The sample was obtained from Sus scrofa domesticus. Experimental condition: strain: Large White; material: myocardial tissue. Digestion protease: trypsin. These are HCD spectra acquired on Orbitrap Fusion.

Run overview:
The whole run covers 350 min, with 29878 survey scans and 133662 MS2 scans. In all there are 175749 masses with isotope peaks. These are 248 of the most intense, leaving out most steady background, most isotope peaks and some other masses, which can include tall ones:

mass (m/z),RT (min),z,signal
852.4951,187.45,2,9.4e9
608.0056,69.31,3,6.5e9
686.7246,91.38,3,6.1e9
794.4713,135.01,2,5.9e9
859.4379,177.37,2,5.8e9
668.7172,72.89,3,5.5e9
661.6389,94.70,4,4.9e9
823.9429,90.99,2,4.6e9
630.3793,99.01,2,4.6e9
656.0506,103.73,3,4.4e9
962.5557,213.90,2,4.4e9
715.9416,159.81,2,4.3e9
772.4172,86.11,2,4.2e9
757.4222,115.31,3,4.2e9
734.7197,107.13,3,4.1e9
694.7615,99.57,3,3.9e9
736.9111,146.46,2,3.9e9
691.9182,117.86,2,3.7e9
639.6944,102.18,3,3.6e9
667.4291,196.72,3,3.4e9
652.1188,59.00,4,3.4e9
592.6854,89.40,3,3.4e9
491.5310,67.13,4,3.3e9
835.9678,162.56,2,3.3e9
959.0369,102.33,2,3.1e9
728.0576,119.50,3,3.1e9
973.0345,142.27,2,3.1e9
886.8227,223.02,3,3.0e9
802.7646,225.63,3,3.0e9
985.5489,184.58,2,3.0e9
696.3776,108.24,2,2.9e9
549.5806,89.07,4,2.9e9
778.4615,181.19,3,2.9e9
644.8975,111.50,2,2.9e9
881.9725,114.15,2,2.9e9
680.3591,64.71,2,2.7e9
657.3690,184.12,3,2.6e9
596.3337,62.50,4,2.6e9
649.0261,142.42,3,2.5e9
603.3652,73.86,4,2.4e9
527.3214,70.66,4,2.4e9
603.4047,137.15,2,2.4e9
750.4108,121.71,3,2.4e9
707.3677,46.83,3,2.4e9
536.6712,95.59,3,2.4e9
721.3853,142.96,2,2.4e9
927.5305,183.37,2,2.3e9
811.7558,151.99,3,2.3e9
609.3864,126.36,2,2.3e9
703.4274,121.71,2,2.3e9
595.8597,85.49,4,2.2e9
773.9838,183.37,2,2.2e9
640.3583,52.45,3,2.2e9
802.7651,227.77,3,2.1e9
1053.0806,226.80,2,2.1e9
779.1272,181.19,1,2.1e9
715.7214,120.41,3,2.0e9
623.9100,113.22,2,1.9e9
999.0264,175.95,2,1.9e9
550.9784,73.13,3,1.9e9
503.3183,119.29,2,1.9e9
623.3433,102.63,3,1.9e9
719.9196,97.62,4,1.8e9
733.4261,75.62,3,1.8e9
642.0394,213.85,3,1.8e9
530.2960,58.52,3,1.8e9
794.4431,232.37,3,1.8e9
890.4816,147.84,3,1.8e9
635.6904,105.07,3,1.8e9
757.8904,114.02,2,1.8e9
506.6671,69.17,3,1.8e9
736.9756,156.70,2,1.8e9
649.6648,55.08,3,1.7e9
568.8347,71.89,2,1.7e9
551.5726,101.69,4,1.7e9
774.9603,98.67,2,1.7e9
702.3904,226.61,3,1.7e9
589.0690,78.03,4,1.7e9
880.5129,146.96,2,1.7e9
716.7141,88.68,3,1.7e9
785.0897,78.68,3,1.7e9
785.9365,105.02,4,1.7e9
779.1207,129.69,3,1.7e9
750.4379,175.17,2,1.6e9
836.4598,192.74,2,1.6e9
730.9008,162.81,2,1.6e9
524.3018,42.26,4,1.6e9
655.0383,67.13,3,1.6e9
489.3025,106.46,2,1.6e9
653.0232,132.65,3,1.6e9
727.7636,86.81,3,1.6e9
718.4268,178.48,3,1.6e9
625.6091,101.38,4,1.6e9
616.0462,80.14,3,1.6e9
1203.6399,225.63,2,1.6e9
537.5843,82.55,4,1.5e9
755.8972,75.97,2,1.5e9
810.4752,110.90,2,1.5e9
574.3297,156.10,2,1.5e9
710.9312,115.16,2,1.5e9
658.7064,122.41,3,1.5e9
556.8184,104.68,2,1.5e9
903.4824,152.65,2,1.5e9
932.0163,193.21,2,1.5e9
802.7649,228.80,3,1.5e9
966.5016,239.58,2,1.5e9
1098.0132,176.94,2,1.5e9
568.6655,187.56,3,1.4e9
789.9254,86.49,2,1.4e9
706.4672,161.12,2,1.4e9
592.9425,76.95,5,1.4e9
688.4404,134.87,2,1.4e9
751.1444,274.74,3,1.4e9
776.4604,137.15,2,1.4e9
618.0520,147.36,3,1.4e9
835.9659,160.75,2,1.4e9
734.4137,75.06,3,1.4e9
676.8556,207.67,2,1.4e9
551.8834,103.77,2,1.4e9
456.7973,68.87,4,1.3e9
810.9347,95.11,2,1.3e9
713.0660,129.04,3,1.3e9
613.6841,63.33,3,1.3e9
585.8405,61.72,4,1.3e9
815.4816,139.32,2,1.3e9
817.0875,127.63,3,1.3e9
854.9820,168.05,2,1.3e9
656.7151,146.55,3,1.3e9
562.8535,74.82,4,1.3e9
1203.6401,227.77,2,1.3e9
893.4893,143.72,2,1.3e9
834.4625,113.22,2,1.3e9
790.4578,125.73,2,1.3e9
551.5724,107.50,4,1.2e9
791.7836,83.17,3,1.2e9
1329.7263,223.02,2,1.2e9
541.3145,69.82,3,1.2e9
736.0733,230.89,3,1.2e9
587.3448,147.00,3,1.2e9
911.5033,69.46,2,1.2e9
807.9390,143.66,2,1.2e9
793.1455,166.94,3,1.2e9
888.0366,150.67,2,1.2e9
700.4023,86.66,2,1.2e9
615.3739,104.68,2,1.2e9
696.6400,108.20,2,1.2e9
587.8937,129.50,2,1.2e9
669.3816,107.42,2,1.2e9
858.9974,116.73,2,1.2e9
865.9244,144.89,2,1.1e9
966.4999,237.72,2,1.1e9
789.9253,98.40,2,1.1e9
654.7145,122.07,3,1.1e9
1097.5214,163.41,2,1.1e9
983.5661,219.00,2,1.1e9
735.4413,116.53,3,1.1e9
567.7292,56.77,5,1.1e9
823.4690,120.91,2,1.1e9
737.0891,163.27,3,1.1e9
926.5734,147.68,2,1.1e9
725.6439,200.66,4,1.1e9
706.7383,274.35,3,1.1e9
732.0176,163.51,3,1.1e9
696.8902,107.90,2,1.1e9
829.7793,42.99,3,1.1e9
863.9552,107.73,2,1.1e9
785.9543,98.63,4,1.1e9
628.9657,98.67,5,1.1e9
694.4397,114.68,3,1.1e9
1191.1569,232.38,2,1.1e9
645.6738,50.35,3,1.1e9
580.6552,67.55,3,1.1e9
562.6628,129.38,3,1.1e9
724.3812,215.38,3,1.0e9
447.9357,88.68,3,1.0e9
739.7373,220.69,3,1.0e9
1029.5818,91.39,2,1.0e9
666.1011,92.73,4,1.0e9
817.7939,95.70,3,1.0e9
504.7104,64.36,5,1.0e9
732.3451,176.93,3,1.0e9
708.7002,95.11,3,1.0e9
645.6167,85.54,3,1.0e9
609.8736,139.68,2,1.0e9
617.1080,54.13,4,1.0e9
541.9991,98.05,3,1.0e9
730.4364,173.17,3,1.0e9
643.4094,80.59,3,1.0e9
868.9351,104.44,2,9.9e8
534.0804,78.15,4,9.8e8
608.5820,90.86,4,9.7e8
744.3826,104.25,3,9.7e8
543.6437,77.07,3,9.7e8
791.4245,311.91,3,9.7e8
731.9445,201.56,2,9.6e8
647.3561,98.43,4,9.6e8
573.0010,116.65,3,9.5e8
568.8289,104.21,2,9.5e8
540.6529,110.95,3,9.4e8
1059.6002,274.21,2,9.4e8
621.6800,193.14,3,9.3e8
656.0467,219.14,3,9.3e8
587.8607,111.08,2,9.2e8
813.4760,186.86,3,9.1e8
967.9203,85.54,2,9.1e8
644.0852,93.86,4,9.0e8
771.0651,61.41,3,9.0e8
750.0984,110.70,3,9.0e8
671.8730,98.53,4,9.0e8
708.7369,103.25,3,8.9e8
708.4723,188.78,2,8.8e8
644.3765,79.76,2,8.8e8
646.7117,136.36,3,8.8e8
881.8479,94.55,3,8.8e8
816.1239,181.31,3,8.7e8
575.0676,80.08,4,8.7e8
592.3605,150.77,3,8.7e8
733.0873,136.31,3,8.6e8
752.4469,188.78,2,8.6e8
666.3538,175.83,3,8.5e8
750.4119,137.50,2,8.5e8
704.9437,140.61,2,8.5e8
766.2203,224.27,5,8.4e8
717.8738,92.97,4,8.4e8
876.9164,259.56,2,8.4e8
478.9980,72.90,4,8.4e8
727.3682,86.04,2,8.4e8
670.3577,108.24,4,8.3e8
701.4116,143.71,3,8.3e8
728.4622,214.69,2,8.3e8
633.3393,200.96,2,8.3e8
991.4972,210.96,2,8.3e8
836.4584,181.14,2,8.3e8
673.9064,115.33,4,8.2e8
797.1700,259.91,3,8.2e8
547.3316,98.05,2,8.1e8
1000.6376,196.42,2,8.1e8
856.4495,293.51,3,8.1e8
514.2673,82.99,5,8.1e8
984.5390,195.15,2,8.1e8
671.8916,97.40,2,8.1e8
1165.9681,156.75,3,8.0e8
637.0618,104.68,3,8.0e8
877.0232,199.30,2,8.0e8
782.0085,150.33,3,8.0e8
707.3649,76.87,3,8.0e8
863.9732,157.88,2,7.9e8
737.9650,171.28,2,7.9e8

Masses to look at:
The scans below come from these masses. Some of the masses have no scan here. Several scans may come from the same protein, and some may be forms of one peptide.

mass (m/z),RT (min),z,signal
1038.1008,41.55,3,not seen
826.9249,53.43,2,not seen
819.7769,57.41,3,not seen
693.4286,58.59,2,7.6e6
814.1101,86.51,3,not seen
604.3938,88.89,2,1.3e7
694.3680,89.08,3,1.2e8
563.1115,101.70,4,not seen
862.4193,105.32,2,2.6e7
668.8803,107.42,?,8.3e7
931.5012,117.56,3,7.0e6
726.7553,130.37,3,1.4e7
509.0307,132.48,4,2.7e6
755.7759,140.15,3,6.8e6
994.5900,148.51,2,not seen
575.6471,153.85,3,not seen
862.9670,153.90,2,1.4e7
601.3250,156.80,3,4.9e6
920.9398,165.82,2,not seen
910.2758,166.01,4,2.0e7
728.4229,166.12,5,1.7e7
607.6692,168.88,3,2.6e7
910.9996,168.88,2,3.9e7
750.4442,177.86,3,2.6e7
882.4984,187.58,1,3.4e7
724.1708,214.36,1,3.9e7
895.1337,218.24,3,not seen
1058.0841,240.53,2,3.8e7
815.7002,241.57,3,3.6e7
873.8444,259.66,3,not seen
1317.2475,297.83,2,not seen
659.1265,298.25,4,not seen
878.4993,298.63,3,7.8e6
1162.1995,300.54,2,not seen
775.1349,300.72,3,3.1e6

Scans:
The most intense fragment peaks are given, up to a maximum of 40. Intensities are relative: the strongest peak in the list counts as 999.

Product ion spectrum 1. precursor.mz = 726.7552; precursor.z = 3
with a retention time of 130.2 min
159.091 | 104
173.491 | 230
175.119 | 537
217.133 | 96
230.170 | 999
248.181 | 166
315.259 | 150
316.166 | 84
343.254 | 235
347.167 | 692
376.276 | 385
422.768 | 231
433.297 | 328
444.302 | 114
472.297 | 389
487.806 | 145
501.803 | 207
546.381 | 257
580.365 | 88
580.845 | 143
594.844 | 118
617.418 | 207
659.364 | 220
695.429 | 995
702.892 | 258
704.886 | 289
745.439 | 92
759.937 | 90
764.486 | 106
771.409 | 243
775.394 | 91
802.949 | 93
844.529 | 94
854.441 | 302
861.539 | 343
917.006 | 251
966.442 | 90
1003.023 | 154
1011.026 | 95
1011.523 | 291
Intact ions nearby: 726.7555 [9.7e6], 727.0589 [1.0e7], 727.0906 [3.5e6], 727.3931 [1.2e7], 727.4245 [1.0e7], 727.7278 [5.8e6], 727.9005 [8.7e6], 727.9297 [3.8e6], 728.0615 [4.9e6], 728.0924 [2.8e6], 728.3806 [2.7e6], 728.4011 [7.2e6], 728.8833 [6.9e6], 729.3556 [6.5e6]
Top hit: (+229.16)-K(+229.16)AADGTWEPFALGK(+229.16) (0.99)
From: Transthyretin (TTR, P50390)
Matched peaks:
- 159.091: imm W
- 230.170: cleaved tag
- 316.166: internal-PFA
- 376.276: y_1
- 422.768: b_4++
- 433.297: y_2
- 501.803: b_6++
- 546.381: y_3
- 594.844: b_7++
- 617.418: y_4
- 659.364: b_8++
- 764.486: y_5
- 844.529: b_4
- 861.539: y_6

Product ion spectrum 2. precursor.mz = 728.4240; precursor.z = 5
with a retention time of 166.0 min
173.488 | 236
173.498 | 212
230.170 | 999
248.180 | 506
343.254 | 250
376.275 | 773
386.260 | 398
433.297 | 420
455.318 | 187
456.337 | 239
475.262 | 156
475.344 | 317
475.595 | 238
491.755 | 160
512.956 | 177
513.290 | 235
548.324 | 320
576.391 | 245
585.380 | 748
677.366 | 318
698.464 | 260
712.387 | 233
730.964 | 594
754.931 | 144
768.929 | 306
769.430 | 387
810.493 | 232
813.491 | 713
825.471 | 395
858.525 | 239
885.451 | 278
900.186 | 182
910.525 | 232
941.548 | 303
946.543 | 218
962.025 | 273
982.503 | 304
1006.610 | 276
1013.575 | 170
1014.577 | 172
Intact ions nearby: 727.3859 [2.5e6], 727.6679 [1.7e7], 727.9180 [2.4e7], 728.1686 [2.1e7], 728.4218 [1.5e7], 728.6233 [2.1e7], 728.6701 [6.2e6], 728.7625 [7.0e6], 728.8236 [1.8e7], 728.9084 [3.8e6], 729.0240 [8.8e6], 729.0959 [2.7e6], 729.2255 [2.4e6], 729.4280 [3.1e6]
Top hit: (+229.16)-LLELDQPPK(+229.16)ADEDPGTPK(+229.16)PVSFTVK(+229.16) (0.99)
From: Protegrin-2 (NPG2, P32195) (or a close relative)
Matched peaks:
- 230.170: cleaved tag
- 343.254: b_1
- 376.275: y_1
- 455.318: internal-PK(+229.16)
- 456.337: b_2
- 475.344: y_2
- 576.391: y_3
- 585.380: b_3
- 698.464: b_4
- 730.964: y_9++
- 810.493: y_5
- 813.491: b_5
- 858.525: y_12++
- 885.451: internal-PK(+229.16)ADED
- 941.548: b_6
- 962.025: b_13++
- 1006.610: y_7

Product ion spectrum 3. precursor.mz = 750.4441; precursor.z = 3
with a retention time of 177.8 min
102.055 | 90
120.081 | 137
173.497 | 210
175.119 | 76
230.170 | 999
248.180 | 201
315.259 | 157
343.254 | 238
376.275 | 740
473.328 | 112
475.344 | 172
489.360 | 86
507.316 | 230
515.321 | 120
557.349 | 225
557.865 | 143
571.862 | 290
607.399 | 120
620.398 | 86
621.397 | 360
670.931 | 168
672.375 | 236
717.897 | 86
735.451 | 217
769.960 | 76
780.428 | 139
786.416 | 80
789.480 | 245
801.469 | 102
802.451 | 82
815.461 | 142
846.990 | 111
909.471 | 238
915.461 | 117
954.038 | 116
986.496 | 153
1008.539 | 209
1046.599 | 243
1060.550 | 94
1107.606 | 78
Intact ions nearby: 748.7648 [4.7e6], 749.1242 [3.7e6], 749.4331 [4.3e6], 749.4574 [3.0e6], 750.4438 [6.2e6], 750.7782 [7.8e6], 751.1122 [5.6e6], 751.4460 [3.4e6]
Top hit: (+229.16)-IVDDK(+229.16)LVVEC(+57.02)IMK(+229.16) (0.99)
From: Fatty acid-binding protein, adipocyte (FABP4, O97788)
Matched peaks:
- 102.055: imm E
- 230.170: cleaved tag
- 315.259: a_1
- 343.254: b_1
- 376.275: y_1
- 507.316: y_2
- 515.321: b_5++
- 557.349: b_3
- 571.862: b_6++
- 620.398: y_3
- 621.397: b_7++
- 670.931: b_8++
- 672.375: b_4
- 735.451: b_9++
- 780.428: y_4
- 789.480: y_9++
- 815.461: b_10++
- 846.990: y_10++
- 909.471: y_5
- 954.038: y_12++
- 1008.539: y_6
- 1107.606: y_7

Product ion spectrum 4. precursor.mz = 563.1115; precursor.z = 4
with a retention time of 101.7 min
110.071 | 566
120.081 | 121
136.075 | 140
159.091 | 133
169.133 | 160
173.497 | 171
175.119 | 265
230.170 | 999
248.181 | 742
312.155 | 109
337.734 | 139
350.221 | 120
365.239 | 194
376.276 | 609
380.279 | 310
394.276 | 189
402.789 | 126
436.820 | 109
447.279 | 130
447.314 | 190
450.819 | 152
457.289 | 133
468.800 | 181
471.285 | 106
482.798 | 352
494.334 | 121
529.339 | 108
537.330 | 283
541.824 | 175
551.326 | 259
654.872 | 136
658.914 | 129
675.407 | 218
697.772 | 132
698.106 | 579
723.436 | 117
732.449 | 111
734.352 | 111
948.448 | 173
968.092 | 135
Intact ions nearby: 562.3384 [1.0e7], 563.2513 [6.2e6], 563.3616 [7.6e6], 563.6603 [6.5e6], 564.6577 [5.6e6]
Top hit: (+229.16)-K(+229.16)SLLSSLEEAK(+229.16)K(+229.16) (0.98)
From: Clusterin (CLU, Q29549)
Matched peaks:
- 230.170: cleaved tag
- 337.734: b_2++
- 376.276: y_1
- 394.276: b_3++
- 402.789: y_3++
- 450.819: b_4++
- 494.334: b_5++
- 529.339: b_6-NH3++
- 658.914: b_8++
- 675.407: y_8++
- 723.436: b_9++

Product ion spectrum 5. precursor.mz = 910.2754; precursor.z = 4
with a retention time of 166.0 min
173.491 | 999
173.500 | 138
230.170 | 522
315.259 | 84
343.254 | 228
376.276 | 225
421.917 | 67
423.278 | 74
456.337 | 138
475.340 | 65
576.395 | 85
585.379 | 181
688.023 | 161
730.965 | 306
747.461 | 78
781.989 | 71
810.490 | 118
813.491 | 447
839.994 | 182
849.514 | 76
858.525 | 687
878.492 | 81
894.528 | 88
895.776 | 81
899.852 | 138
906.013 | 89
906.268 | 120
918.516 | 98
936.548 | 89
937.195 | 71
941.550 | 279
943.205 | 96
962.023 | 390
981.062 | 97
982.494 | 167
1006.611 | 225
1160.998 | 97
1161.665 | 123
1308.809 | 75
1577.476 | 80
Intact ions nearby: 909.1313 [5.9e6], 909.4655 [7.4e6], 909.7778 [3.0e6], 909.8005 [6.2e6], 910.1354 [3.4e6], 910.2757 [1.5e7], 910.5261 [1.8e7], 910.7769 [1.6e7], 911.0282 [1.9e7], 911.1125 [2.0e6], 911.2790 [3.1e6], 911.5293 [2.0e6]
The same neutral mass as scan 2, in a different charge state and at about the same time. The peaks in common include that scan's b_13++, y_1, y_2, y_3, y_5, y_7, y_9++ and y_12++.
Top hit: (+229.16)-LLELDQPPK(+229.16)ADEDPGTPK(+229.16)PVSFTVK(+229.16) (0.99)
From: Protegrin-2 (NPG2, P32195) (or a close relative)
Matched peaks:
- 230.170: cleaved tag
- 315.259: a_1
- 343.254: b_1
- 376.276: y_1
- 456.337: b_2
- 475.340: y_2
- 576.395: y_3
- 585.379: b_3
- 730.965: y_9++
- 810.490: y_5
- 813.491: b_5
- 839.994: b_11++
- 849.514: y_12-H2O++
- 858.525: y_12++
- 899.852: y_19+++
- 906.013: precursor-NH3++++
- 906.268: precursor-NH3++++ iso1
- 941.550: b_6
- 962.023: b_13++
- 1006.611: y_7

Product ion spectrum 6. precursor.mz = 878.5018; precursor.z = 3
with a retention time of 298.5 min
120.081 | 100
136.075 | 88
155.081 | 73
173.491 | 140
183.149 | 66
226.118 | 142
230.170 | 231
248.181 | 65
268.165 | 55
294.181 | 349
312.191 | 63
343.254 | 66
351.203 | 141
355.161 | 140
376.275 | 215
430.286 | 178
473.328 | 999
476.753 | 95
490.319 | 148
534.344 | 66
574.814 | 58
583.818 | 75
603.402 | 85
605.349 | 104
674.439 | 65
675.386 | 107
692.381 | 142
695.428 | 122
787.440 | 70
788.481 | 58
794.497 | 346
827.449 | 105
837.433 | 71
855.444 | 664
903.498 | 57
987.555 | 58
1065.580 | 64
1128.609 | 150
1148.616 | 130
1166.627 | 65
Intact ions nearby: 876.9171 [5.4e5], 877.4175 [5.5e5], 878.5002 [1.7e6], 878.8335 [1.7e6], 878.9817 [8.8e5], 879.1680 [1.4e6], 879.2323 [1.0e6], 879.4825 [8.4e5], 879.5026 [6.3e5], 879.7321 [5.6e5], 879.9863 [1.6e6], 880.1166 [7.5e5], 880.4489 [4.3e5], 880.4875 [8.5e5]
Top hit: (+229.16)-LFDSYPITLIIPQEVSDPK(+229.16) (0.99)
From: Clusterin (CLU, Q29549)
Matched peaks:
- 120.081: imm F
- 136.075: imm Y
- 226.118: internal-PQ
- 230.170: cleaved tag
- 294.181: internal-PIT-H2O
- 312.191: internal-PIT
- 343.254: b_1
- 355.161: internal-PQE
- 376.275: y_1
- 473.328: y_2
- 490.319: b_2
- 605.349: b_3
- 675.386: y_4
- 692.381: b_4
- 827.449: a_5
- 837.433: b_5-H2O
- 855.444: b_5
- 903.498: y_6
- 1065.580: b_7
- 1128.609: y_8
- 1148.616: b_8-H2O
- 1166.627: b_8

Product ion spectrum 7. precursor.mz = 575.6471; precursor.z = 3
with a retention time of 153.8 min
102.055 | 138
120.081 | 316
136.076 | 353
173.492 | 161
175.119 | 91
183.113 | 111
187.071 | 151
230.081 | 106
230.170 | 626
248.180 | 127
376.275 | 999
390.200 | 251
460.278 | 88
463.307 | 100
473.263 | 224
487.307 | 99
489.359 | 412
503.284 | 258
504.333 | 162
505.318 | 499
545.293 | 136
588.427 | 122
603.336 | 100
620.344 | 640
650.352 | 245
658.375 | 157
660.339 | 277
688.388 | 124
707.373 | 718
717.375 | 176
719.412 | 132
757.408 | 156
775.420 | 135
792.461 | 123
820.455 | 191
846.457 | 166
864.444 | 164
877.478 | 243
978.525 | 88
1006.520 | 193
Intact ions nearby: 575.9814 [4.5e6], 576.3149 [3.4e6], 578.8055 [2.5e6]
Top hit: (+229.16)-C(+57.02)LFGLGEVDEK(+229.16) (0.99)
From: BBSome complex member BBS5 (KLHL41, A0A8D0JKT1)
Matched peaks:
- 102.055: imm E
- 120.081: imm F
- 187.071: internal-GE
- 230.170: cleaved tag
- 376.275: y_1
- 390.200: b_1
- 487.307: y_2-H2O
- 503.284: b_2
- 505.318: y_2
- 620.344: y_3
- 650.352: b_3
- 707.373: b_4
- 719.412: y_4
- 792.461: a_5
- 820.455: b_5
- 877.478: b_6
- 978.525: a_7
- 1006.520: b_7
Probable second peptide in the scan: (+229.16)-MVVESAYEVIK(+229.16), charge 3, m/z 576.00; its peaks: b_2 460.278, y_2 489.359, y_3 588.427, b_4 688.388, b_5 775.420, b_6 846.457

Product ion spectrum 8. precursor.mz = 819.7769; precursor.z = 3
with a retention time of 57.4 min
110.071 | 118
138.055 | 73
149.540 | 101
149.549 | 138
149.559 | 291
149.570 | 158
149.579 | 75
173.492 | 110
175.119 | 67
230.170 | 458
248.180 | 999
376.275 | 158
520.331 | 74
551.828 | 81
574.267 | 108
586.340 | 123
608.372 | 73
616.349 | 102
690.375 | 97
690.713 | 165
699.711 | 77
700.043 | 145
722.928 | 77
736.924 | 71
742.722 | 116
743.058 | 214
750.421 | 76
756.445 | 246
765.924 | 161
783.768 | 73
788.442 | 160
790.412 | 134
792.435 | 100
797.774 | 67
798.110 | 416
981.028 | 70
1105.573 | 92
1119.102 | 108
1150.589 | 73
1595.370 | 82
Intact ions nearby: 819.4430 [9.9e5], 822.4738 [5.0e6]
Top hit: (+229.16)-AISDK(+229.16)ELQEM(+15.99)STEGSK(+229.16) isolated at M+1 (0.90)
From: Clusterin (CLU, Q29549)
Matched peaks:
- 230.170: cleaved tag
- 376.275: y_1
- 520.331: y_3
- 551.828: b_6++
- 608.372: b_7++
- 616.349: b_4
- 736.924: b_9++
- 750.421: y_5
- 798.110: precursor-CH4SO+++

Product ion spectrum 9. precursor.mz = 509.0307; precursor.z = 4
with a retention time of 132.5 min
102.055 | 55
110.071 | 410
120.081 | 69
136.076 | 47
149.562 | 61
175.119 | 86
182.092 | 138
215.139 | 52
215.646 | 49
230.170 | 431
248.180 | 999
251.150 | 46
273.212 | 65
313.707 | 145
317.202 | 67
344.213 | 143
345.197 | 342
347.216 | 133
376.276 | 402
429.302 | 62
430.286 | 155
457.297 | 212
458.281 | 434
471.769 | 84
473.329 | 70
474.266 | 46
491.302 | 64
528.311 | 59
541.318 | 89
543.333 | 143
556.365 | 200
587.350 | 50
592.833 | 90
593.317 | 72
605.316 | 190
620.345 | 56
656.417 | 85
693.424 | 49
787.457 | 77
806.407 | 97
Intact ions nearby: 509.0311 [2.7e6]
Top hit: not identified

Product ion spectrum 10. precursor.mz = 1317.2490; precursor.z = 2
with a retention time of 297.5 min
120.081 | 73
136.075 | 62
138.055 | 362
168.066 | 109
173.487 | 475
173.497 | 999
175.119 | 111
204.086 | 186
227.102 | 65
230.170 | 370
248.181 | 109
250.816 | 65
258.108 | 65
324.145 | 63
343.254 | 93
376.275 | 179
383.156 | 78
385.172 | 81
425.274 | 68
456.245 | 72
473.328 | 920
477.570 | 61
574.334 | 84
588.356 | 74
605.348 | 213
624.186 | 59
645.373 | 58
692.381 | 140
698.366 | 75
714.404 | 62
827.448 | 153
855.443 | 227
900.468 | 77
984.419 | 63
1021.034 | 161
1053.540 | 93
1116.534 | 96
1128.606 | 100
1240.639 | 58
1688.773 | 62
Same neutral mass as scan 6, in a different charge state. Shared peaks include scan 6's b_1, b_3, b_4, b_5, y_1, y_2 and y_8.
Top hit: (+229.16)-LFDSYPITLIIPQEVSDPK(+229.16) (0.90)
From: Clusterin (CLU, Q29549)
Matched peaks:
- 120.081: imm F
- 136.075: imm Y
- 230.170: cleaved tag
- 343.254: b_1
- 376.275: y_1
- 425.274: internal-PITL
- 473.328: y_2
- 588.356: y_3
- 605.348: b_3
- 692.381: b_4
- 827.448: a_5
- 855.443: b_5
- 1128.606: y_8

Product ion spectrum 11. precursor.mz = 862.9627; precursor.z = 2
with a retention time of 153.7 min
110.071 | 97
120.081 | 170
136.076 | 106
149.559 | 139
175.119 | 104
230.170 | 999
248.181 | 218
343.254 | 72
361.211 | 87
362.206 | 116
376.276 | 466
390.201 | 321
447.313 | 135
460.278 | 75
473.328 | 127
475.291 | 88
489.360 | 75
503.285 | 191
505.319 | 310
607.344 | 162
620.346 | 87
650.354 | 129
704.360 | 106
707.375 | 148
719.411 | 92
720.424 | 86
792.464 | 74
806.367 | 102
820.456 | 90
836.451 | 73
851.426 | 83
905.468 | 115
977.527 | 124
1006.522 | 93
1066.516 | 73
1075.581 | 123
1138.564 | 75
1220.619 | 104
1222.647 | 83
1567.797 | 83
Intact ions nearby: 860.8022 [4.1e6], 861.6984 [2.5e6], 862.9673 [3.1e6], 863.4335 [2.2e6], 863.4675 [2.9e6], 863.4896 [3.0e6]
The same neutral mass as scan 7, at another charge and at about the same time. Recurring here: that scan's b_3, b_4, b_5, b_7, y_1, y_2, y_3 and y_4.
Top hit: (+229.16)-C(+57.02)LFGLGEVDEK(+229.16) (0.90)
From: BBSome complex member BBS5 (KLHL41, A0A8D0JKT1)
Matched peaks:
- 120.081: imm F
- 230.170: cleaved tag
- 362.206: a_1
- 376.276: y_1
- 390.201: b_1
- 475.291: a_2
- 503.285: b_2
- 505.319: y_2
- 620.346: y_3
- 650.354: b_3
- 707.375: b_4
- 719.411: y_4
- 792.464: a_5
- 820.456: b_5
- 1006.522: b_7
- 1075.581: y_8
- 1220.619: b_9
- 1222.647: y_9

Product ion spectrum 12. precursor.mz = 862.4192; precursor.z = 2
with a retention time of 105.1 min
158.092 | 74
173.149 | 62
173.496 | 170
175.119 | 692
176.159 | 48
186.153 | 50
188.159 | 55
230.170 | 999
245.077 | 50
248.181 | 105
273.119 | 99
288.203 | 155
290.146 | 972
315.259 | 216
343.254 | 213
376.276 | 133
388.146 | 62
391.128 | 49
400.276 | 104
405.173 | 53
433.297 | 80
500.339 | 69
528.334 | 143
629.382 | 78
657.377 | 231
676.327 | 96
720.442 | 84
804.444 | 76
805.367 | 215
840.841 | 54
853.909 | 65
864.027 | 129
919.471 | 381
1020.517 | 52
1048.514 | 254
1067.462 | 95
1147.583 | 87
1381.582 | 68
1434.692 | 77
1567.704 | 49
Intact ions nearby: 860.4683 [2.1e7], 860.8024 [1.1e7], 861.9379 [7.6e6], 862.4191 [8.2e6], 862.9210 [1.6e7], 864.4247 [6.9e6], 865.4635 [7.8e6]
Top hit: (+229.16)-LGQEFDEVTADDR (0.99)
From: Fatty acid-binding protein, adipocyte (FABP4, O97788)
Matched peaks:
- 158.092: y_1-NH3
- 175.119: y_1
- 230.170: cleaved tag
- 245.077: internal-DE
- 273.119: y_2-NH3
- 290.146: y_2
- 315.259: a_1
- 343.254: b_1
- 388.146: y_3-NH3
- 400.276: b_2
- 405.173: y_3
- 500.339: a_3
- 528.334: b_3
- 629.382: a_4
- 657.377: b_4
- 676.327: y_6
- 804.444: b_5
- 805.367: y_7
- 853.909: precursor-NH3++
- 919.471: b_6
- 1020.517: a_7
- 1048.514: b_7
- 1067.462: y_9
- 1147.583: b_8
- 1381.582: y_12
- 1434.692: b_11

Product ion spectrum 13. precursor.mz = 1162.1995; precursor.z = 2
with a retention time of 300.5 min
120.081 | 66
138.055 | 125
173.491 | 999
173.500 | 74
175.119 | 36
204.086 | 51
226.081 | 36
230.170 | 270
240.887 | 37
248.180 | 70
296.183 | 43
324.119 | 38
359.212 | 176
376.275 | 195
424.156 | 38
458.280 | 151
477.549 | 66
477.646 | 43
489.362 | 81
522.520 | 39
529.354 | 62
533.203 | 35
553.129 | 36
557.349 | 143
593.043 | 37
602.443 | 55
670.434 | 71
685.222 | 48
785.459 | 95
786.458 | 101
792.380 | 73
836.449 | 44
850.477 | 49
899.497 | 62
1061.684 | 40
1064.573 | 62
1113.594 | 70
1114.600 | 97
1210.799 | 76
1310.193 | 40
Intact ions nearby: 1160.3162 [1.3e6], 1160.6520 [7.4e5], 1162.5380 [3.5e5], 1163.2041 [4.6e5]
Top hit: (+229.16)-EVVLDNVDPAVLDLIIK(+229.16) (0.99)
From: BBSome complex member BBS5 (KLHL41, A0A8D0JKT1)
Matched peaks:
- 230.170: cleaved tag
- 359.212: b_1
- 376.275: y_1
- 458.280: b_2
- 489.362: y_2
- 529.354: a_3
- 557.349: b_3
- 602.443: y_3
- 670.434: b_4
- 785.459: b_5
- 899.497: b_6
- 1113.594: b_8
- 1114.600: b_8 iso1
- 1210.799: y_9

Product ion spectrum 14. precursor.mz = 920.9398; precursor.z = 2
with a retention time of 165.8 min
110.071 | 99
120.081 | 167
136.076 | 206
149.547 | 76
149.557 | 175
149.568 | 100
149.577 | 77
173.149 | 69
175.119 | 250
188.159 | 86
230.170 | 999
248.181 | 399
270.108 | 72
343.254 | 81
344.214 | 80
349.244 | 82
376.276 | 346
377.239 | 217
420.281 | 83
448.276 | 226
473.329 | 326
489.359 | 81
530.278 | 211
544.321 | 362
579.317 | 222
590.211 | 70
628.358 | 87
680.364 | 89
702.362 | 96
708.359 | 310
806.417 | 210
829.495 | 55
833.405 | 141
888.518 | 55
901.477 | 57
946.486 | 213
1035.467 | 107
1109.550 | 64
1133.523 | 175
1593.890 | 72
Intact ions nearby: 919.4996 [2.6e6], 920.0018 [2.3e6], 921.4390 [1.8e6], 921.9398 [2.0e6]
Top hit: (+229.16)-FAMEPDDFDANALR (0.99)
From: Protein disulfide-isomerase (A0A8D0U721)
Matched peaks:
- 120.081: imm F
- 175.119: y_1
- 230.170: cleaved tag
- 349.244: a_1
- 377.239: b_1
- 420.281: a_2
- 448.276: b_2
- 544.321: y_5
- 579.317: b_3
- 590.211: internal-PDDFD
- 680.364: a_4
- 708.359: b_4
- 806.417: y_7
- 1035.467: b_7
- 1133.523: y_10

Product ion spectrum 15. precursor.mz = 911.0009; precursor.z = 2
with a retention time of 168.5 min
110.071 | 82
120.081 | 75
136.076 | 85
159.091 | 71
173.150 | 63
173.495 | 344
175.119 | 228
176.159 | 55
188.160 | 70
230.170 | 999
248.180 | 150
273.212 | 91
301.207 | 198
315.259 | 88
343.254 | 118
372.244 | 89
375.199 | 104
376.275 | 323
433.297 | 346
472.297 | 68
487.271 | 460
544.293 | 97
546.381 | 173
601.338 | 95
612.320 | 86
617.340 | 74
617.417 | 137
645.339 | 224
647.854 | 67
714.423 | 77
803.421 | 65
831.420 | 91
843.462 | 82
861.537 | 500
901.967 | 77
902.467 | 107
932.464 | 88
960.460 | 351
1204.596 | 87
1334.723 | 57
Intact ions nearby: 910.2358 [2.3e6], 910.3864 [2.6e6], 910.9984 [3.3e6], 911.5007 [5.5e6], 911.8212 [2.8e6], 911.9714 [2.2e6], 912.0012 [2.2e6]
Relative to scan 1, this peptide measures about 357.26 Da lighter. Shared peaks include that scan's y_1, y_2, y_3, y_4 and y_6. Moved by the same mass: scan 1's b_4 to 487.271 (b_3 here).
Top hit: (+229.16)-AADGTWEPFALGK(+229.16) (0.99)
From: Transthyretin (TTR, P50390)
Matched peaks:
- 120.081: imm F
- 159.091: imm W
- 230.170: cleaved tag
- 273.212: a_1
- 301.207: b_1
- 372.244: b_2
- 376.275: y_1
- 433.297: y_2
- 487.271: b_3
- 544.293: b_4
- 546.381: y_3
- 617.417: y_4
- 645.339: b_5
- 803.421: a_6
- 831.420: b_6
- 861.537: y_6
- 932.464: a_7
- 960.460: b_7
- 1334.723: y_10

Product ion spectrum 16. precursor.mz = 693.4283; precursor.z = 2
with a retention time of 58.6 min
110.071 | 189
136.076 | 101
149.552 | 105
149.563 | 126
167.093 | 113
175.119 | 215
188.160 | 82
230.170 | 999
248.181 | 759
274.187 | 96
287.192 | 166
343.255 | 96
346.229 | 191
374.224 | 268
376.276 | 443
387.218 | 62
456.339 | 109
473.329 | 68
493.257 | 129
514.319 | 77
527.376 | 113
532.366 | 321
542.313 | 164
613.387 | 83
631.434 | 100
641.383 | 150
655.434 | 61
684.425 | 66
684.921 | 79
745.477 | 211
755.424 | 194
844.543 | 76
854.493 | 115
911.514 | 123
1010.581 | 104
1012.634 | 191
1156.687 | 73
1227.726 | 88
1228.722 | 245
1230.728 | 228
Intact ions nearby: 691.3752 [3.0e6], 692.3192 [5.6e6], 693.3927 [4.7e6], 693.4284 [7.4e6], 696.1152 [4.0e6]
Top hit: (+229.16)-GSPAVNVGVK(+229.16) (0.99)
From: Transthyretin (TTR, P50390)
Matched peaks:
- 230.170: cleaved tag
- 287.192: b_1
- 346.229: a_2
- 374.224: b_2
- 376.276: y_1
- 514.319: a_4
- 532.366: y_3
- 542.313: b_4
- 613.387: a_5
- 631.434: y_4
- 641.383: b_5
- 684.425: precursor-H2O++
- 684.921: precursor-NH3++
- 745.477: y_5
- 755.424: b_6
- 844.543: y_6
- 854.493: b_7
- 911.514: b_8
- 1010.581: b_9
- 1012.634: y_8

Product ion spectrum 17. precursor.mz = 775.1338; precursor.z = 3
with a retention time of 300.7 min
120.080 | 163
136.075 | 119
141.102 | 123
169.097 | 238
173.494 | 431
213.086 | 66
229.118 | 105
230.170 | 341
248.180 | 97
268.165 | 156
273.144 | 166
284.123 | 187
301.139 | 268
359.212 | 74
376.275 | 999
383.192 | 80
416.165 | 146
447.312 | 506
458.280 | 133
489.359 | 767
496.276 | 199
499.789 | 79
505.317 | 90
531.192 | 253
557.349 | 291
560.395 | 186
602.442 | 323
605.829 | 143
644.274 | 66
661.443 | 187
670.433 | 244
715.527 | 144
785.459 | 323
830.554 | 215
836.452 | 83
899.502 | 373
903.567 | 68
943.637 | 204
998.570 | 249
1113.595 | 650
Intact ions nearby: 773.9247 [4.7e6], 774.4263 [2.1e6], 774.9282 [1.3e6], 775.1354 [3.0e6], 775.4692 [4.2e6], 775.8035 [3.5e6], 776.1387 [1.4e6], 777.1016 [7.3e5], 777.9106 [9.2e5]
The same neutral mass as scan 13, at another charge and at about the same time. Shared peaks include scan 13's b_3, b_4, b_5, b_6, b_8, y_1, y_2 and y_3.
Top hit: (+229.16)-EVVLDNVDPAVLDLIIK(+229.16) (0.99)
From: BBSome complex member BBS5 (KLHL41, A0A8D0JKT1)
Matched peaks:
- 141.102: internal-PA-CO
- 169.097: internal-PA
- 213.086: internal-DP
- 229.118: internal-LD
- 230.170: cleaved tag
- 268.165: internal-PAV
- 284.123: internal-DPA
- 359.212: b_1
- 376.275: y_1
- 383.192: internal-VDPA
- 458.280: b_2
- 489.359: y_2
- 496.276: internal-PAVLD
- 557.349: b_3
- 602.442: y_3
- 670.433: b_4
- 715.527: y_4
- 785.459: b_5
- 830.554: y_5
- 899.502: b_6
- 943.637: y_6
- 998.570: b_7
- 1113.595: b_8

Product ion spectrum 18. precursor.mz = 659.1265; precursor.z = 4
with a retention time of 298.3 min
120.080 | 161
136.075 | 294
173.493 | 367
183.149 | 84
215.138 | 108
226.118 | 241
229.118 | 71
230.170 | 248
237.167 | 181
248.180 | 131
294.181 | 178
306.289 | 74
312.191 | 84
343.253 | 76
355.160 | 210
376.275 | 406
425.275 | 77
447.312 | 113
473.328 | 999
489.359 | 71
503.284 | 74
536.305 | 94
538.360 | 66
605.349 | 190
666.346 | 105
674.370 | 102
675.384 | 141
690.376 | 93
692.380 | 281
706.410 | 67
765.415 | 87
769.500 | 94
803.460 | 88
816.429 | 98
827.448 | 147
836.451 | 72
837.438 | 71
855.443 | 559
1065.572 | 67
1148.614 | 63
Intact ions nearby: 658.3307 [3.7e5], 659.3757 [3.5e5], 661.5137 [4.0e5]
Same neutral mass as scan 10, in a different charge state. Shared peaks include scan 10's b_1, b_3, b_4, b_5, y_1 and y_2.
Top hit: (+229.16)-LFDSYPITLIIPQEVSDPK(+229.16) (0.90)
From: Clusterin (CLU, Q29549)
Matched peaks:
- 120.080: imm F
- 136.075: imm Y
- 215.138: internal-IT
- 226.118: internal-PQ
- 229.118: internal-EV
- 230.170: cleaved tag
- 237.167: y_2++
- 294.181: internal-PIT-H2O
- 312.191: internal-PIT
- 343.253: b_1
- 355.160: internal-PQE
- 376.275: y_1
- 425.275: internal-PITL
- 473.328: y_2
- 538.360: internal-PITLI
- 605.349: b_3
- 674.370: b_4-H2O
- 675.384: y_4
- 692.380: b_4
- 827.448: a_5
- 837.438: b_5-H2O
- 855.443: b_5
- 1065.572: b_7
- 1148.614: b_8-H2O

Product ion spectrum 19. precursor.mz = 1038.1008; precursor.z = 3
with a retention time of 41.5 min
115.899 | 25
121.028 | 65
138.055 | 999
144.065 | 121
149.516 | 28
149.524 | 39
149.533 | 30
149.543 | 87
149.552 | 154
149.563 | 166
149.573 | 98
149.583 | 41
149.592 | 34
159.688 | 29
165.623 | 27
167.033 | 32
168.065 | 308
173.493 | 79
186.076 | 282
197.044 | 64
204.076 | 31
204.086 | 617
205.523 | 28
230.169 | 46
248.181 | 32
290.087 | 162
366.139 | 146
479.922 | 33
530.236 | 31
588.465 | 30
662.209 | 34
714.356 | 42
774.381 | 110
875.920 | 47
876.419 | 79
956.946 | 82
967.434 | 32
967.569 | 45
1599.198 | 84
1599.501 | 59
Top hit: unidentified

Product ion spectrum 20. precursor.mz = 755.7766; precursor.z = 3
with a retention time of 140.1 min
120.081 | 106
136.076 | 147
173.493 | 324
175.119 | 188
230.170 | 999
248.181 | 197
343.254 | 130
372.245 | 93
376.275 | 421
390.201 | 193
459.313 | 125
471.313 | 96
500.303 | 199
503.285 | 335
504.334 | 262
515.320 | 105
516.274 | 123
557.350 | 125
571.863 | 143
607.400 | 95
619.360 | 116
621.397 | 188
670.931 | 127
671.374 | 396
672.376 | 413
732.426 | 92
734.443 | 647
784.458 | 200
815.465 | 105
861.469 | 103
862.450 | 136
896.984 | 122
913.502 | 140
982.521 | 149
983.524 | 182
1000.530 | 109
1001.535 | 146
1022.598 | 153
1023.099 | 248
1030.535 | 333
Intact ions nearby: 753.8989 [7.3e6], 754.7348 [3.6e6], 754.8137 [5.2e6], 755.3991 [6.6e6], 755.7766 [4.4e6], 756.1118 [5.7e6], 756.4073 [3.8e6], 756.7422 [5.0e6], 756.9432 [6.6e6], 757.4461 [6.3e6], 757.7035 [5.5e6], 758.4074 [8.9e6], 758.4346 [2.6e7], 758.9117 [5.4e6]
Against scan 3, the neutral mass is about 16.00 Da heavier. Recurring here: scan 3's b_3, b_4, b_5++, b_6++, b_7++, b_8++, b_10++ and y_1.
Top hit: (+229.16)-IVDDK(+229.16)LVVEC(+57.02)IM(+15.99)K(+229.16) (0.99)
From: Fatty acid-binding protein, adipocyte (FABP4, O97788)
Matched peaks:
- 230.170: cleaved tag
- 343.254: b_1
- 376.275: y_1
- 390.201: y_4-NH3++
- 459.313: y_2-CH4SO
- 515.320: b_5++
- 557.350: b_3
- 571.863: b_6++
- 621.397: b_7++
- 670.931: b_8++
- 672.376: b_4
- 732.426: y_4-CH4SO
- 734.443: precursor-CH4SO+++
- 815.465: b_10++
- 861.469: y_5-CH4SO

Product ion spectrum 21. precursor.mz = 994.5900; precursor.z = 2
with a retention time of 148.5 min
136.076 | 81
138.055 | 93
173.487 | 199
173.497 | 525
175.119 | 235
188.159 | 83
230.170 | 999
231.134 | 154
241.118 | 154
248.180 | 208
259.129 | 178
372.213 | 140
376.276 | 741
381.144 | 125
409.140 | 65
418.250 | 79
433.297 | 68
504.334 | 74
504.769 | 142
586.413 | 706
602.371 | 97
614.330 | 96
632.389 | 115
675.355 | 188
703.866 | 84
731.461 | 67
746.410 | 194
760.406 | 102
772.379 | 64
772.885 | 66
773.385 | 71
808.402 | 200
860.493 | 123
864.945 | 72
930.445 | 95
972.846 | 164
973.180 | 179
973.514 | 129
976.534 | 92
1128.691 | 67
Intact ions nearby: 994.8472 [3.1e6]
Top hit: (+229.16)-STITLDGGALVQVQK(+229.16) (0.90)
From: Fatty acid-binding protein, adipocyte (FABP4, O97788)
Matched peaks:
- 230.170: cleaved tag
- 376.276: y_1
- 418.250: b_2
- 504.334: y_2
- 731.461: y_4
- 860.493: b_6
- 1128.691: y_9

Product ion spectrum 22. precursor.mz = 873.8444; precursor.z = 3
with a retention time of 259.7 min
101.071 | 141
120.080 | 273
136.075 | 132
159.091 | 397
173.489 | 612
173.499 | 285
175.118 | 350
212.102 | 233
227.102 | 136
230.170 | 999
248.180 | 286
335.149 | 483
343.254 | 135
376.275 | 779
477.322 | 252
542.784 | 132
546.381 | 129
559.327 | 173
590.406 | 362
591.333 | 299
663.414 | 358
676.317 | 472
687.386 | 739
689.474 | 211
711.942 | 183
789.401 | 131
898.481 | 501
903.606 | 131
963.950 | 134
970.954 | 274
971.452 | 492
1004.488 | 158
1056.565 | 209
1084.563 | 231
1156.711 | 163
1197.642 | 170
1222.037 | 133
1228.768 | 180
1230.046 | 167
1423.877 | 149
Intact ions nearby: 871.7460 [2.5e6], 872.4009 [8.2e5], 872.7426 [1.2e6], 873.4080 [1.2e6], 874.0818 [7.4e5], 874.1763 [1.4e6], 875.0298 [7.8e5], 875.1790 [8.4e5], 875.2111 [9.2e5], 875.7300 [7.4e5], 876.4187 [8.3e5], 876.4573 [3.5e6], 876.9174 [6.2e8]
Top hit: (+229.16)-EISQPNWIPPPEVTLVLTK(+229.16) (0.98)
From: Protein disulfide-isomerase (A0A8D0U721)
Matched peaks:
- 101.071: imm Q
- 159.091: imm W
- 230.170: cleaved tag
- 376.275: y_1
- 477.322: y_2
- 559.327: b_3
- 590.406: y_3
- 663.414: y_10++
- 687.386: b_4
- 689.474: y_4
- 711.942: y_11++
- 898.481: b_6
- 903.606: y_6
- 1056.565: a_7
- 1084.563: b_7
- 1197.642: b_8
- 1228.768: y_9

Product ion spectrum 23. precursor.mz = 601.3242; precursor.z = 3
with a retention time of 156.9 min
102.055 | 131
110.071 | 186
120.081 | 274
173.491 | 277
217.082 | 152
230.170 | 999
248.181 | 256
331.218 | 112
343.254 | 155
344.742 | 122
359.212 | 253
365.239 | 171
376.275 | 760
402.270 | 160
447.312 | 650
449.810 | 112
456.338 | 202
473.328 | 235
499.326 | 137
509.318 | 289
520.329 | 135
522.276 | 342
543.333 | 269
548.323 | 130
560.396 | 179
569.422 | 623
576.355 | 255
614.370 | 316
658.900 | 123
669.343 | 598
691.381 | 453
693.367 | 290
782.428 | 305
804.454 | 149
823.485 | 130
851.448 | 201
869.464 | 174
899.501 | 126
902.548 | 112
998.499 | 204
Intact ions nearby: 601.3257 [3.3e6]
Top hit: (+229.16)-EYFLSEIDEAK(+229.16) (0.99)
From: BBSome complex member BBS5 (KLHL41, A0A8D0JKT1)
Matched peaks:
- 102.055: imm E
- 120.081: imm F
- 217.082: internal-SE
- 230.170: cleaved tag
- 331.218: a_1
- 359.212: b_1
- 376.275: y_1
- 447.312: y_2
- 522.276: b_2
- 576.355: y_3
- 669.343: b_3
- 691.381: y_4
- 782.428: b_4
- 851.448: b_5-H2O
- 869.464: b_5
- 998.499: b_6

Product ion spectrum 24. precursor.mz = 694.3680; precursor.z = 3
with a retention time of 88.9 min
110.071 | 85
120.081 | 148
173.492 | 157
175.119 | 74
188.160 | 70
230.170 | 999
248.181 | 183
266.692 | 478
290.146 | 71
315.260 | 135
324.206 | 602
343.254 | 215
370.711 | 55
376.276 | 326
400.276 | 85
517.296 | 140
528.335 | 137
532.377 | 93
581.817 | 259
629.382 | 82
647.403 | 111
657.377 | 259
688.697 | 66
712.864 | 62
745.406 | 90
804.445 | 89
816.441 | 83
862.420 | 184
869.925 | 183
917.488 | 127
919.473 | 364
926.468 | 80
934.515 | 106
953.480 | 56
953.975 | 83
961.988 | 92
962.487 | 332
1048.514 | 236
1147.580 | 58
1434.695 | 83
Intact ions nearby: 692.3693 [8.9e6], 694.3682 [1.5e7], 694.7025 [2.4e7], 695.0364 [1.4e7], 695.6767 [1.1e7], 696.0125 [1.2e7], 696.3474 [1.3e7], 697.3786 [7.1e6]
Compared with scan 12, the neutral mass is about 357.26 Da heavier. Shared peaks include scan 12's b_2, b_3, b_4, b_5, b_6, b_7, b_8 and b_11. Moved by the same mass: scan 12's y_1 to 532.377 (y_2 here), y_2 to 647.403 (y_3 here).
Top hit: (+229.16)-LGQEFDEVTADDRK(+229.16) (0.99)
From: Fatty acid-binding protein, adipocyte (FABP4, O97788)
Matched peaks:
- 120.081: imm F
- 230.170: cleaved tag
- 266.692: y_2++
- 315.260: a_1
- 324.206: y_3++
- 343.254: b_1
- 376.276: y_1
- 400.276: b_2
- 517.296: y_7++
- 528.335: b_3
- 532.377: y_2
- 581.817: y_8++
- 629.382: a_4
- 647.403: y_3
- 657.377: b_4
- 688.697: precursor-NH3+++
- 712.864: y_10++
- 745.406: y_4-NH3
- 804.445: b_5
- 816.441: y_5-NH3
- 869.925: y_13++
- 917.488: y_6-NH3
- 919.473: b_6
- 934.515: y_6
- 1048.514: b_7
- 1147.580: b_8
- 1434.695: b_11

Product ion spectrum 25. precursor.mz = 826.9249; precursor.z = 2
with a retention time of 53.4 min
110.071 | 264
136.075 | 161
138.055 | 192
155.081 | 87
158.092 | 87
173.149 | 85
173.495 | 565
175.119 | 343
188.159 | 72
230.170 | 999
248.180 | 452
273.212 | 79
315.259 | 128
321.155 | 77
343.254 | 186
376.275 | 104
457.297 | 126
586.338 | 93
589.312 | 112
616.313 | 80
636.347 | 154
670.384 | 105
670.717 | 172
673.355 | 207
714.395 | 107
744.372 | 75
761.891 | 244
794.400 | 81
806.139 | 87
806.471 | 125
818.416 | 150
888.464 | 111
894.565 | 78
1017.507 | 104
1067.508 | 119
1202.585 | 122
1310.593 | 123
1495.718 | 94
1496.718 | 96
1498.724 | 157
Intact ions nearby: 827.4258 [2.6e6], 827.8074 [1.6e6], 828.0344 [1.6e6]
Top hit: (+229.16)-LNEQSSEANLYR (0.99)
From: Protegrin-2 (NPG2, P32195) (or a close relative)
Matched peaks:
- 136.075: imm Y
- 158.092: y_1-NH3
- 175.119: y_1
- 230.170: cleaved tag
- 315.259: a_1
- 321.155: y_2-NH3
- 343.254: b_1
- 457.297: b_2
- 586.338: b_3
- 636.347: y_5
- 714.395: b_4
- 818.416: precursor-NH3++
- 888.464: b_6
- 1017.507: b_7
- 1067.508: y_9
- 1202.585: b_9
- 1310.593: y_11

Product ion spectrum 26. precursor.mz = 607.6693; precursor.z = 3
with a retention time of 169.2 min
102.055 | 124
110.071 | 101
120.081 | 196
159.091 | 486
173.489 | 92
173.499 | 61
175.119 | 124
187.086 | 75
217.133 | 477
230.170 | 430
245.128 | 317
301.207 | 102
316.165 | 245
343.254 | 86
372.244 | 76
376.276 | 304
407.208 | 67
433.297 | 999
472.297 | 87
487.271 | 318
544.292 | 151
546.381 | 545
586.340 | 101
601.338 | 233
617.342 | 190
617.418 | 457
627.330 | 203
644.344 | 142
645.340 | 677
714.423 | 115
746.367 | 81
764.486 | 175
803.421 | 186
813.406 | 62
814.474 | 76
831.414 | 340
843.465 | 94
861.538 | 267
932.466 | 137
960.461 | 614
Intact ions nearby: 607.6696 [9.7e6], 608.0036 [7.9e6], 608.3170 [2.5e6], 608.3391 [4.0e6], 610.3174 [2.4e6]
The same neutral mass as scan 15, at another charge. The peaks in common include that scan's b_5, b_6, b_7, y_1, y_2, y_3, y_4 and y_6.
Top hit: (+229.16)-AADGTWEPFALGK(+229.16) (0.99)
From: Transthyretin (TTR, P50390)
Matched peaks:
- 102.055: imm E
- 120.081: imm F
- 159.091: imm W
- 217.133: internal-PF-CO
- 230.170: cleaved tag
- 245.128: internal-PF
- 301.207: b_1
- 316.165: internal-PFA
- 372.244: b_2
- 376.276: y_1
- 433.297: y_2
- 487.271: b_3
- 544.292: b_4
- 546.381: y_3
- 617.342: a_5
- 617.418: y_4
- 627.330: b_5-H2O
- 645.340: b_5
- 764.486: y_5
- 803.421: a_6
- 813.406: b_6-H2O
- 831.414: b_6
- 861.538: y_6
- 932.466: a_7
- 960.461: b_7

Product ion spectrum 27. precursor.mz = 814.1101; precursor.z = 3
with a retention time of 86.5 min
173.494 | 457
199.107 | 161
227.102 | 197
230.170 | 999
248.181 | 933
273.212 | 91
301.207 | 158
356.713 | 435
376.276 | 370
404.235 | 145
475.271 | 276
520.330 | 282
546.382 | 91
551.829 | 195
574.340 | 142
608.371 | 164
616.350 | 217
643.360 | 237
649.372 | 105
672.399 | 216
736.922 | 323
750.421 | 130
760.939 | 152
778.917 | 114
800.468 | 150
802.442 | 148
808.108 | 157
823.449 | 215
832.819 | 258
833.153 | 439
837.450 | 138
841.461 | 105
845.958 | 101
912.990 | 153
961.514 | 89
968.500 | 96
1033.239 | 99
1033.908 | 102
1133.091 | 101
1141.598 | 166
Top hit: (+229.16)-AISDK(+229.16)ELQEMSTEGSK(+229.16) (0.99)
From: Clusterin (CLU, Q29549)
Matched peaks:
- 230.170: cleaved tag
- 273.212: a_1
- 301.207: b_1
- 376.276: y_1
- 520.330: y_3
- 551.829: b_6++
- 608.371: b_7++
- 616.350: b_4
- 649.372: y_4
- 672.399: b_8++
- 736.922: b_9++
- 750.421: y_5
- 802.442: b_10++
- 808.108: precursor-H2O+++
- 837.450: y_6
- 845.958: b_11++
- 912.990: y_12++
- 968.500: y_7

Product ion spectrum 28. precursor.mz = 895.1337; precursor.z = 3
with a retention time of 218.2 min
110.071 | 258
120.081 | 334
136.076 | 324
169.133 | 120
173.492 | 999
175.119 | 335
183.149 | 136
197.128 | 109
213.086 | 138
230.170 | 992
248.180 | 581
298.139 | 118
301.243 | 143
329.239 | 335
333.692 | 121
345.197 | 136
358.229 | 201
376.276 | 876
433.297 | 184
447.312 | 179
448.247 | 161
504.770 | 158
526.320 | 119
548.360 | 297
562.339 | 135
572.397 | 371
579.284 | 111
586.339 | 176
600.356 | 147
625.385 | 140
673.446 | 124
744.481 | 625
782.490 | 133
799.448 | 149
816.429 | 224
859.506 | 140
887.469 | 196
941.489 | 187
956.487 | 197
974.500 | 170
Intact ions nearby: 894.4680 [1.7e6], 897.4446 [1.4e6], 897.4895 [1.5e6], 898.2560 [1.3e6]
Top hit: (+229.16)-DLQTEASLDSVLC(+57.02)YDPVTAK(+229.16) (0.99)
From: BBSome complex member BBS5 (KLHL41, A0A8D0JKT1)
Matched peaks:
- 136.076: imm Y
- 230.170: cleaved tag
- 345.197: b_1
- 376.276: y_1
- 447.312: y_2
- 548.360: y_3
- 586.339: b_3
- 744.481: y_5
- 816.429: b_5
- 859.506: y_6
- 887.469: b_6
- 956.487: b_7-H2O
- 974.500: b_7

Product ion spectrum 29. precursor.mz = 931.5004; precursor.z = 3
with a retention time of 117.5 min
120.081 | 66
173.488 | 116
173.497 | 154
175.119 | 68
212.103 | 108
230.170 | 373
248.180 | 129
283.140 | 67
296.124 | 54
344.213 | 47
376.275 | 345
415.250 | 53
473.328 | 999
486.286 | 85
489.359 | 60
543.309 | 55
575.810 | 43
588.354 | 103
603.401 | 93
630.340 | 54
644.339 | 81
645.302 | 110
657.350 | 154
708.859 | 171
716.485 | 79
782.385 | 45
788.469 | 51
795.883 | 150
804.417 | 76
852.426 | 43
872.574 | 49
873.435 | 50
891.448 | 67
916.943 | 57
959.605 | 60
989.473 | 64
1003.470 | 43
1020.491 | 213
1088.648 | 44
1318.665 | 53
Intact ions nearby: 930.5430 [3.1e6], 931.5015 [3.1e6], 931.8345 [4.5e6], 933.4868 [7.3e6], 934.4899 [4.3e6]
Top hit: (+229.16)-TREGNDLYHEM(+15.99)IESGVINLK(+229.16) (0.85) or none of these (0.15)
From: ATP synthase subunit beta (ATP5F1B, K7GLT8)
Matched peaks:
- 230.170: cleaved tag
- 376.275: y_1
- 489.359: y_2
- 603.401: y_3
- 716.485: y_4
- 872.574: y_6
- 959.605: y_7
- 1088.648: y_8

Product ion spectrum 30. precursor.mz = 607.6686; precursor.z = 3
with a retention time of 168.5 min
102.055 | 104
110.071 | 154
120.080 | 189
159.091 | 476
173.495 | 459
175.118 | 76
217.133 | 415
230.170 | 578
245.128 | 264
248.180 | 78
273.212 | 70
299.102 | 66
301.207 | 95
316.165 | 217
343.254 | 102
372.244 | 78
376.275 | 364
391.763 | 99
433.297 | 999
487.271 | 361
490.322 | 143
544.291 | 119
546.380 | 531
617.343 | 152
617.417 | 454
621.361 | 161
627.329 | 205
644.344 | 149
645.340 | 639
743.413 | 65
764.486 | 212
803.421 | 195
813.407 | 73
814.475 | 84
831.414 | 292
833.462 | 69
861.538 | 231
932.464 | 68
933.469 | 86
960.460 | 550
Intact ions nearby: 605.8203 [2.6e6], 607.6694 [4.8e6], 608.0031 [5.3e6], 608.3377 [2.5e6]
Same precursor as scan 26. Recurring here: scan 26's b_6, b_7, y_1, y_2, y_3, y_4, y_5 and y_6.
Top hit: (+229.16)-AADGTWEPFALGK(+229.16) (0.99)
From: Transthyretin (TTR, P50390)
Matched peaks:
- 102.055: imm E
- 120.080: imm F
- 159.091: imm W
- 217.133: internal-PF-CO
- 230.170: cleaved tag
- 245.128: internal-PF
- 273.212: a_1
- 301.207: b_1
- 316.165: internal-PFA
- 372.244: b_2
- 376.275: y_1
- 433.297: y_2
- 487.271: b_3
- 544.291: b_4
- 546.380: y_3
- 617.343: a_5
- 617.417: y_4
- 627.329: b_5-H2O
- 645.340: b_5
- 764.486: y_5
- 803.421: a_6
- 813.407: b_6-H2O
- 831.414: b_6
- 861.538: y_6
- 932.464: a_7
- 960.460: b_7

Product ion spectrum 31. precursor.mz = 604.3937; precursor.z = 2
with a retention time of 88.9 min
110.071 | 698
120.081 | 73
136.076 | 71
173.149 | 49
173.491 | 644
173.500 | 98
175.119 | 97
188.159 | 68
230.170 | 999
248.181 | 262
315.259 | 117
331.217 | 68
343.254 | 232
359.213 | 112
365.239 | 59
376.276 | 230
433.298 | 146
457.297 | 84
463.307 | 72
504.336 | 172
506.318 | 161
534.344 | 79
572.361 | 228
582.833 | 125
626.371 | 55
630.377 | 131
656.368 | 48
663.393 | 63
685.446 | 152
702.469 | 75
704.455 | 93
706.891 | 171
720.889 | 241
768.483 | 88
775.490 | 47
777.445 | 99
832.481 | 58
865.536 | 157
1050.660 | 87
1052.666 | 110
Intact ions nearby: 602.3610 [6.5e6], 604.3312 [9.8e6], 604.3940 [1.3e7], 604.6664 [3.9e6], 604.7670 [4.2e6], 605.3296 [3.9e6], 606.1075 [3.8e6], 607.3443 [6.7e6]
Top hit: (+229.16)-IYVVAGK(+229.16) (0.99)
From: BBSome complex member BBS5 (KLHL41, A0A8D0JKT1)
Matched peaks:
- 136.076: imm Y
- 230.170: cleaved tag
- 315.259: a_1
- 343.254: b_1
- 376.276: y_1
- 433.298: y_2
- 504.336: y_3
- 506.318: b_2
- 685.446: y_5-NH3
- 702.469: y_5
- 704.455: b_4
- 775.490: b_5
- 865.536: y_6

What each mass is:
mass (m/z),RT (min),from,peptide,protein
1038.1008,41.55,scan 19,unknown,-
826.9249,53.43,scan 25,(+229.16)-LNEQSSEANLYR,NPG2 (or a close relative)
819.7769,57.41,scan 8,(+229.16)-AISDK(+229.16)ELQEM(+15.99)STEGSK(+229.16) isolated at M+1,CLU
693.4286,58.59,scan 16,(+229.16)-GSPAVNVGVK(+229.16),TTR
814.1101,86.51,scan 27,(+229.16)-AISDK(+229.16)ELQEMSTEGSK(+229.16),CLU
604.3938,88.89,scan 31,(+229.16)-IYVVAGK(+229.16),KLHL41
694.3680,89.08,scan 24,(+229.16)-LGQEFDEVTADDRK(+229.16),FABP4
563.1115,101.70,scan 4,(+229.16)-K(+229.16)SLLSSLEEAK(+229.16)K(+229.16),CLU
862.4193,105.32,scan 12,(+229.16)-LGQEFDEVTADDR,FABP4
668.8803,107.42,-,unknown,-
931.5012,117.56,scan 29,(+229.16)-TREGNDLYHEM(+15.99)IESGVINLK(+229.16),ATP5F1B
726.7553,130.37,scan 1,(+229.16)-K(+229.16)AADGTWEPFALGK(+229.16),TTR
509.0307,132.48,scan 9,unknown,-
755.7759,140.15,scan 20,(+229.16)-IVDDK(+229.16)LVVEC(+57.02)IM(+15.99)K(+229.16),FABP4
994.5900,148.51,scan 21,(+229.16)-STITLDGGALVQVQK(+229.16),FABP4
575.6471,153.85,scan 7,(+229.16)-C(+57.02)LFGLGEVDEK(+229.16),KLHL41
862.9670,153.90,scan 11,(+229.16)-C(+57.02)LFGLGEVDEK(+229.16),KLHL41
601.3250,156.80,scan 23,(+229.16)-EYFLSEIDEAK(+229.16),KLHL41
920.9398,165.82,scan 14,(+229.16)-FAMEPDDFDANALR,Protein disulfide-isomerase (A0A8D0U721)
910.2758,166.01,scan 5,(+229.16)-LLELDQPPK(+229.16)ADEDPGTPK(+229.16)PVSFTVK(+229.16),NPG2 (or a close relative)
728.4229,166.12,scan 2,(+229.16)-LLELDQPPK(+229.16)ADEDPGTPK(+229.16)PVSFTVK(+229.16),NPG2 (or a close relative)
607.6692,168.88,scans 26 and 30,(+229.16)-AADGTWEPFALGK(+229.16),TTR
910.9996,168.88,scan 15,(+229.16)-AADGTWEPFALGK(+229.16),TTR
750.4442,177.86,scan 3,(+229.16)-IVDDK(+229.16)LVVEC(+57.02)IMK(+229.16),FABP4
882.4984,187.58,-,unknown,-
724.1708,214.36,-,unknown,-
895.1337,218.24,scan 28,(+229.16)-DLQTEASLDSVLC(+57.02)YDPVTAK(+229.16),KLHL41
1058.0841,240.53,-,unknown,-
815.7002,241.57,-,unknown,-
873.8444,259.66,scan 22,(+229.16)-EISQPNWIPPPEVTLVLTK(+229.16),Protein disulfide-isomerase (A0A8D0U721)
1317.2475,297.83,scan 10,(+229.16)-LFDSYPITLIIPQEVSDPK(+229.16),CLU
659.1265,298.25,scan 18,(+229.16)-LFDSYPITLIIPQEVSDPK(+229.16),CLU
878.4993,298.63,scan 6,(+229.16)-LFDSYPITLIIPQEVSDPK(+229.16),CLU
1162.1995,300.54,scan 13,(+229.16)-EVVLDNVDPAVLDLIIK(+229.16),KLHL41
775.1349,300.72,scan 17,(+229.16)-EVVLDNVDPAVLDLIIK(+229.16),KLHL41

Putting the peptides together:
- Scans 1, 15, 16, 26 and 30: 3 peptides of Transthyretin (TTR, P50390). These scans cover residues 42-51 and 55-68 of its 150 residues.
- Scans 2, 5 and 25: 2 peptides of Protegrin-2 (NPG2, P32195). These scans cover residues 45-81 of its 147 residues. Each could also come from a close relative.
- Scans 3, 12, 20, 21 and 24: 4 peptides of Fatty acid-binding protein, adipocyte (FABP4, O97788). These scans cover residues 67-80, 83-97 and 109-121 of its 132 residues.
- Scans 4, 6, 8, 10, 18 and 27: 3 peptides of Clusterin (CLU, Q29549). These scans cover residues 25-40, 68-79 and 408-426 of its 446 residues.
- Scans 7, 11, 13, 17, 23, 28 and 31: 5 peptides of BBSome complex member BBS5 (KLHL41, A0A8D0JKT1). These scans cover residues 402-412, 415-431 and 731-768 of its 948 residues.
- Scans 14 and 22: 2 peptides of Protein disulfide-isomerase (A0A8D0U721). These scans cover residues 212-230 and 532-545 of its 691 residues.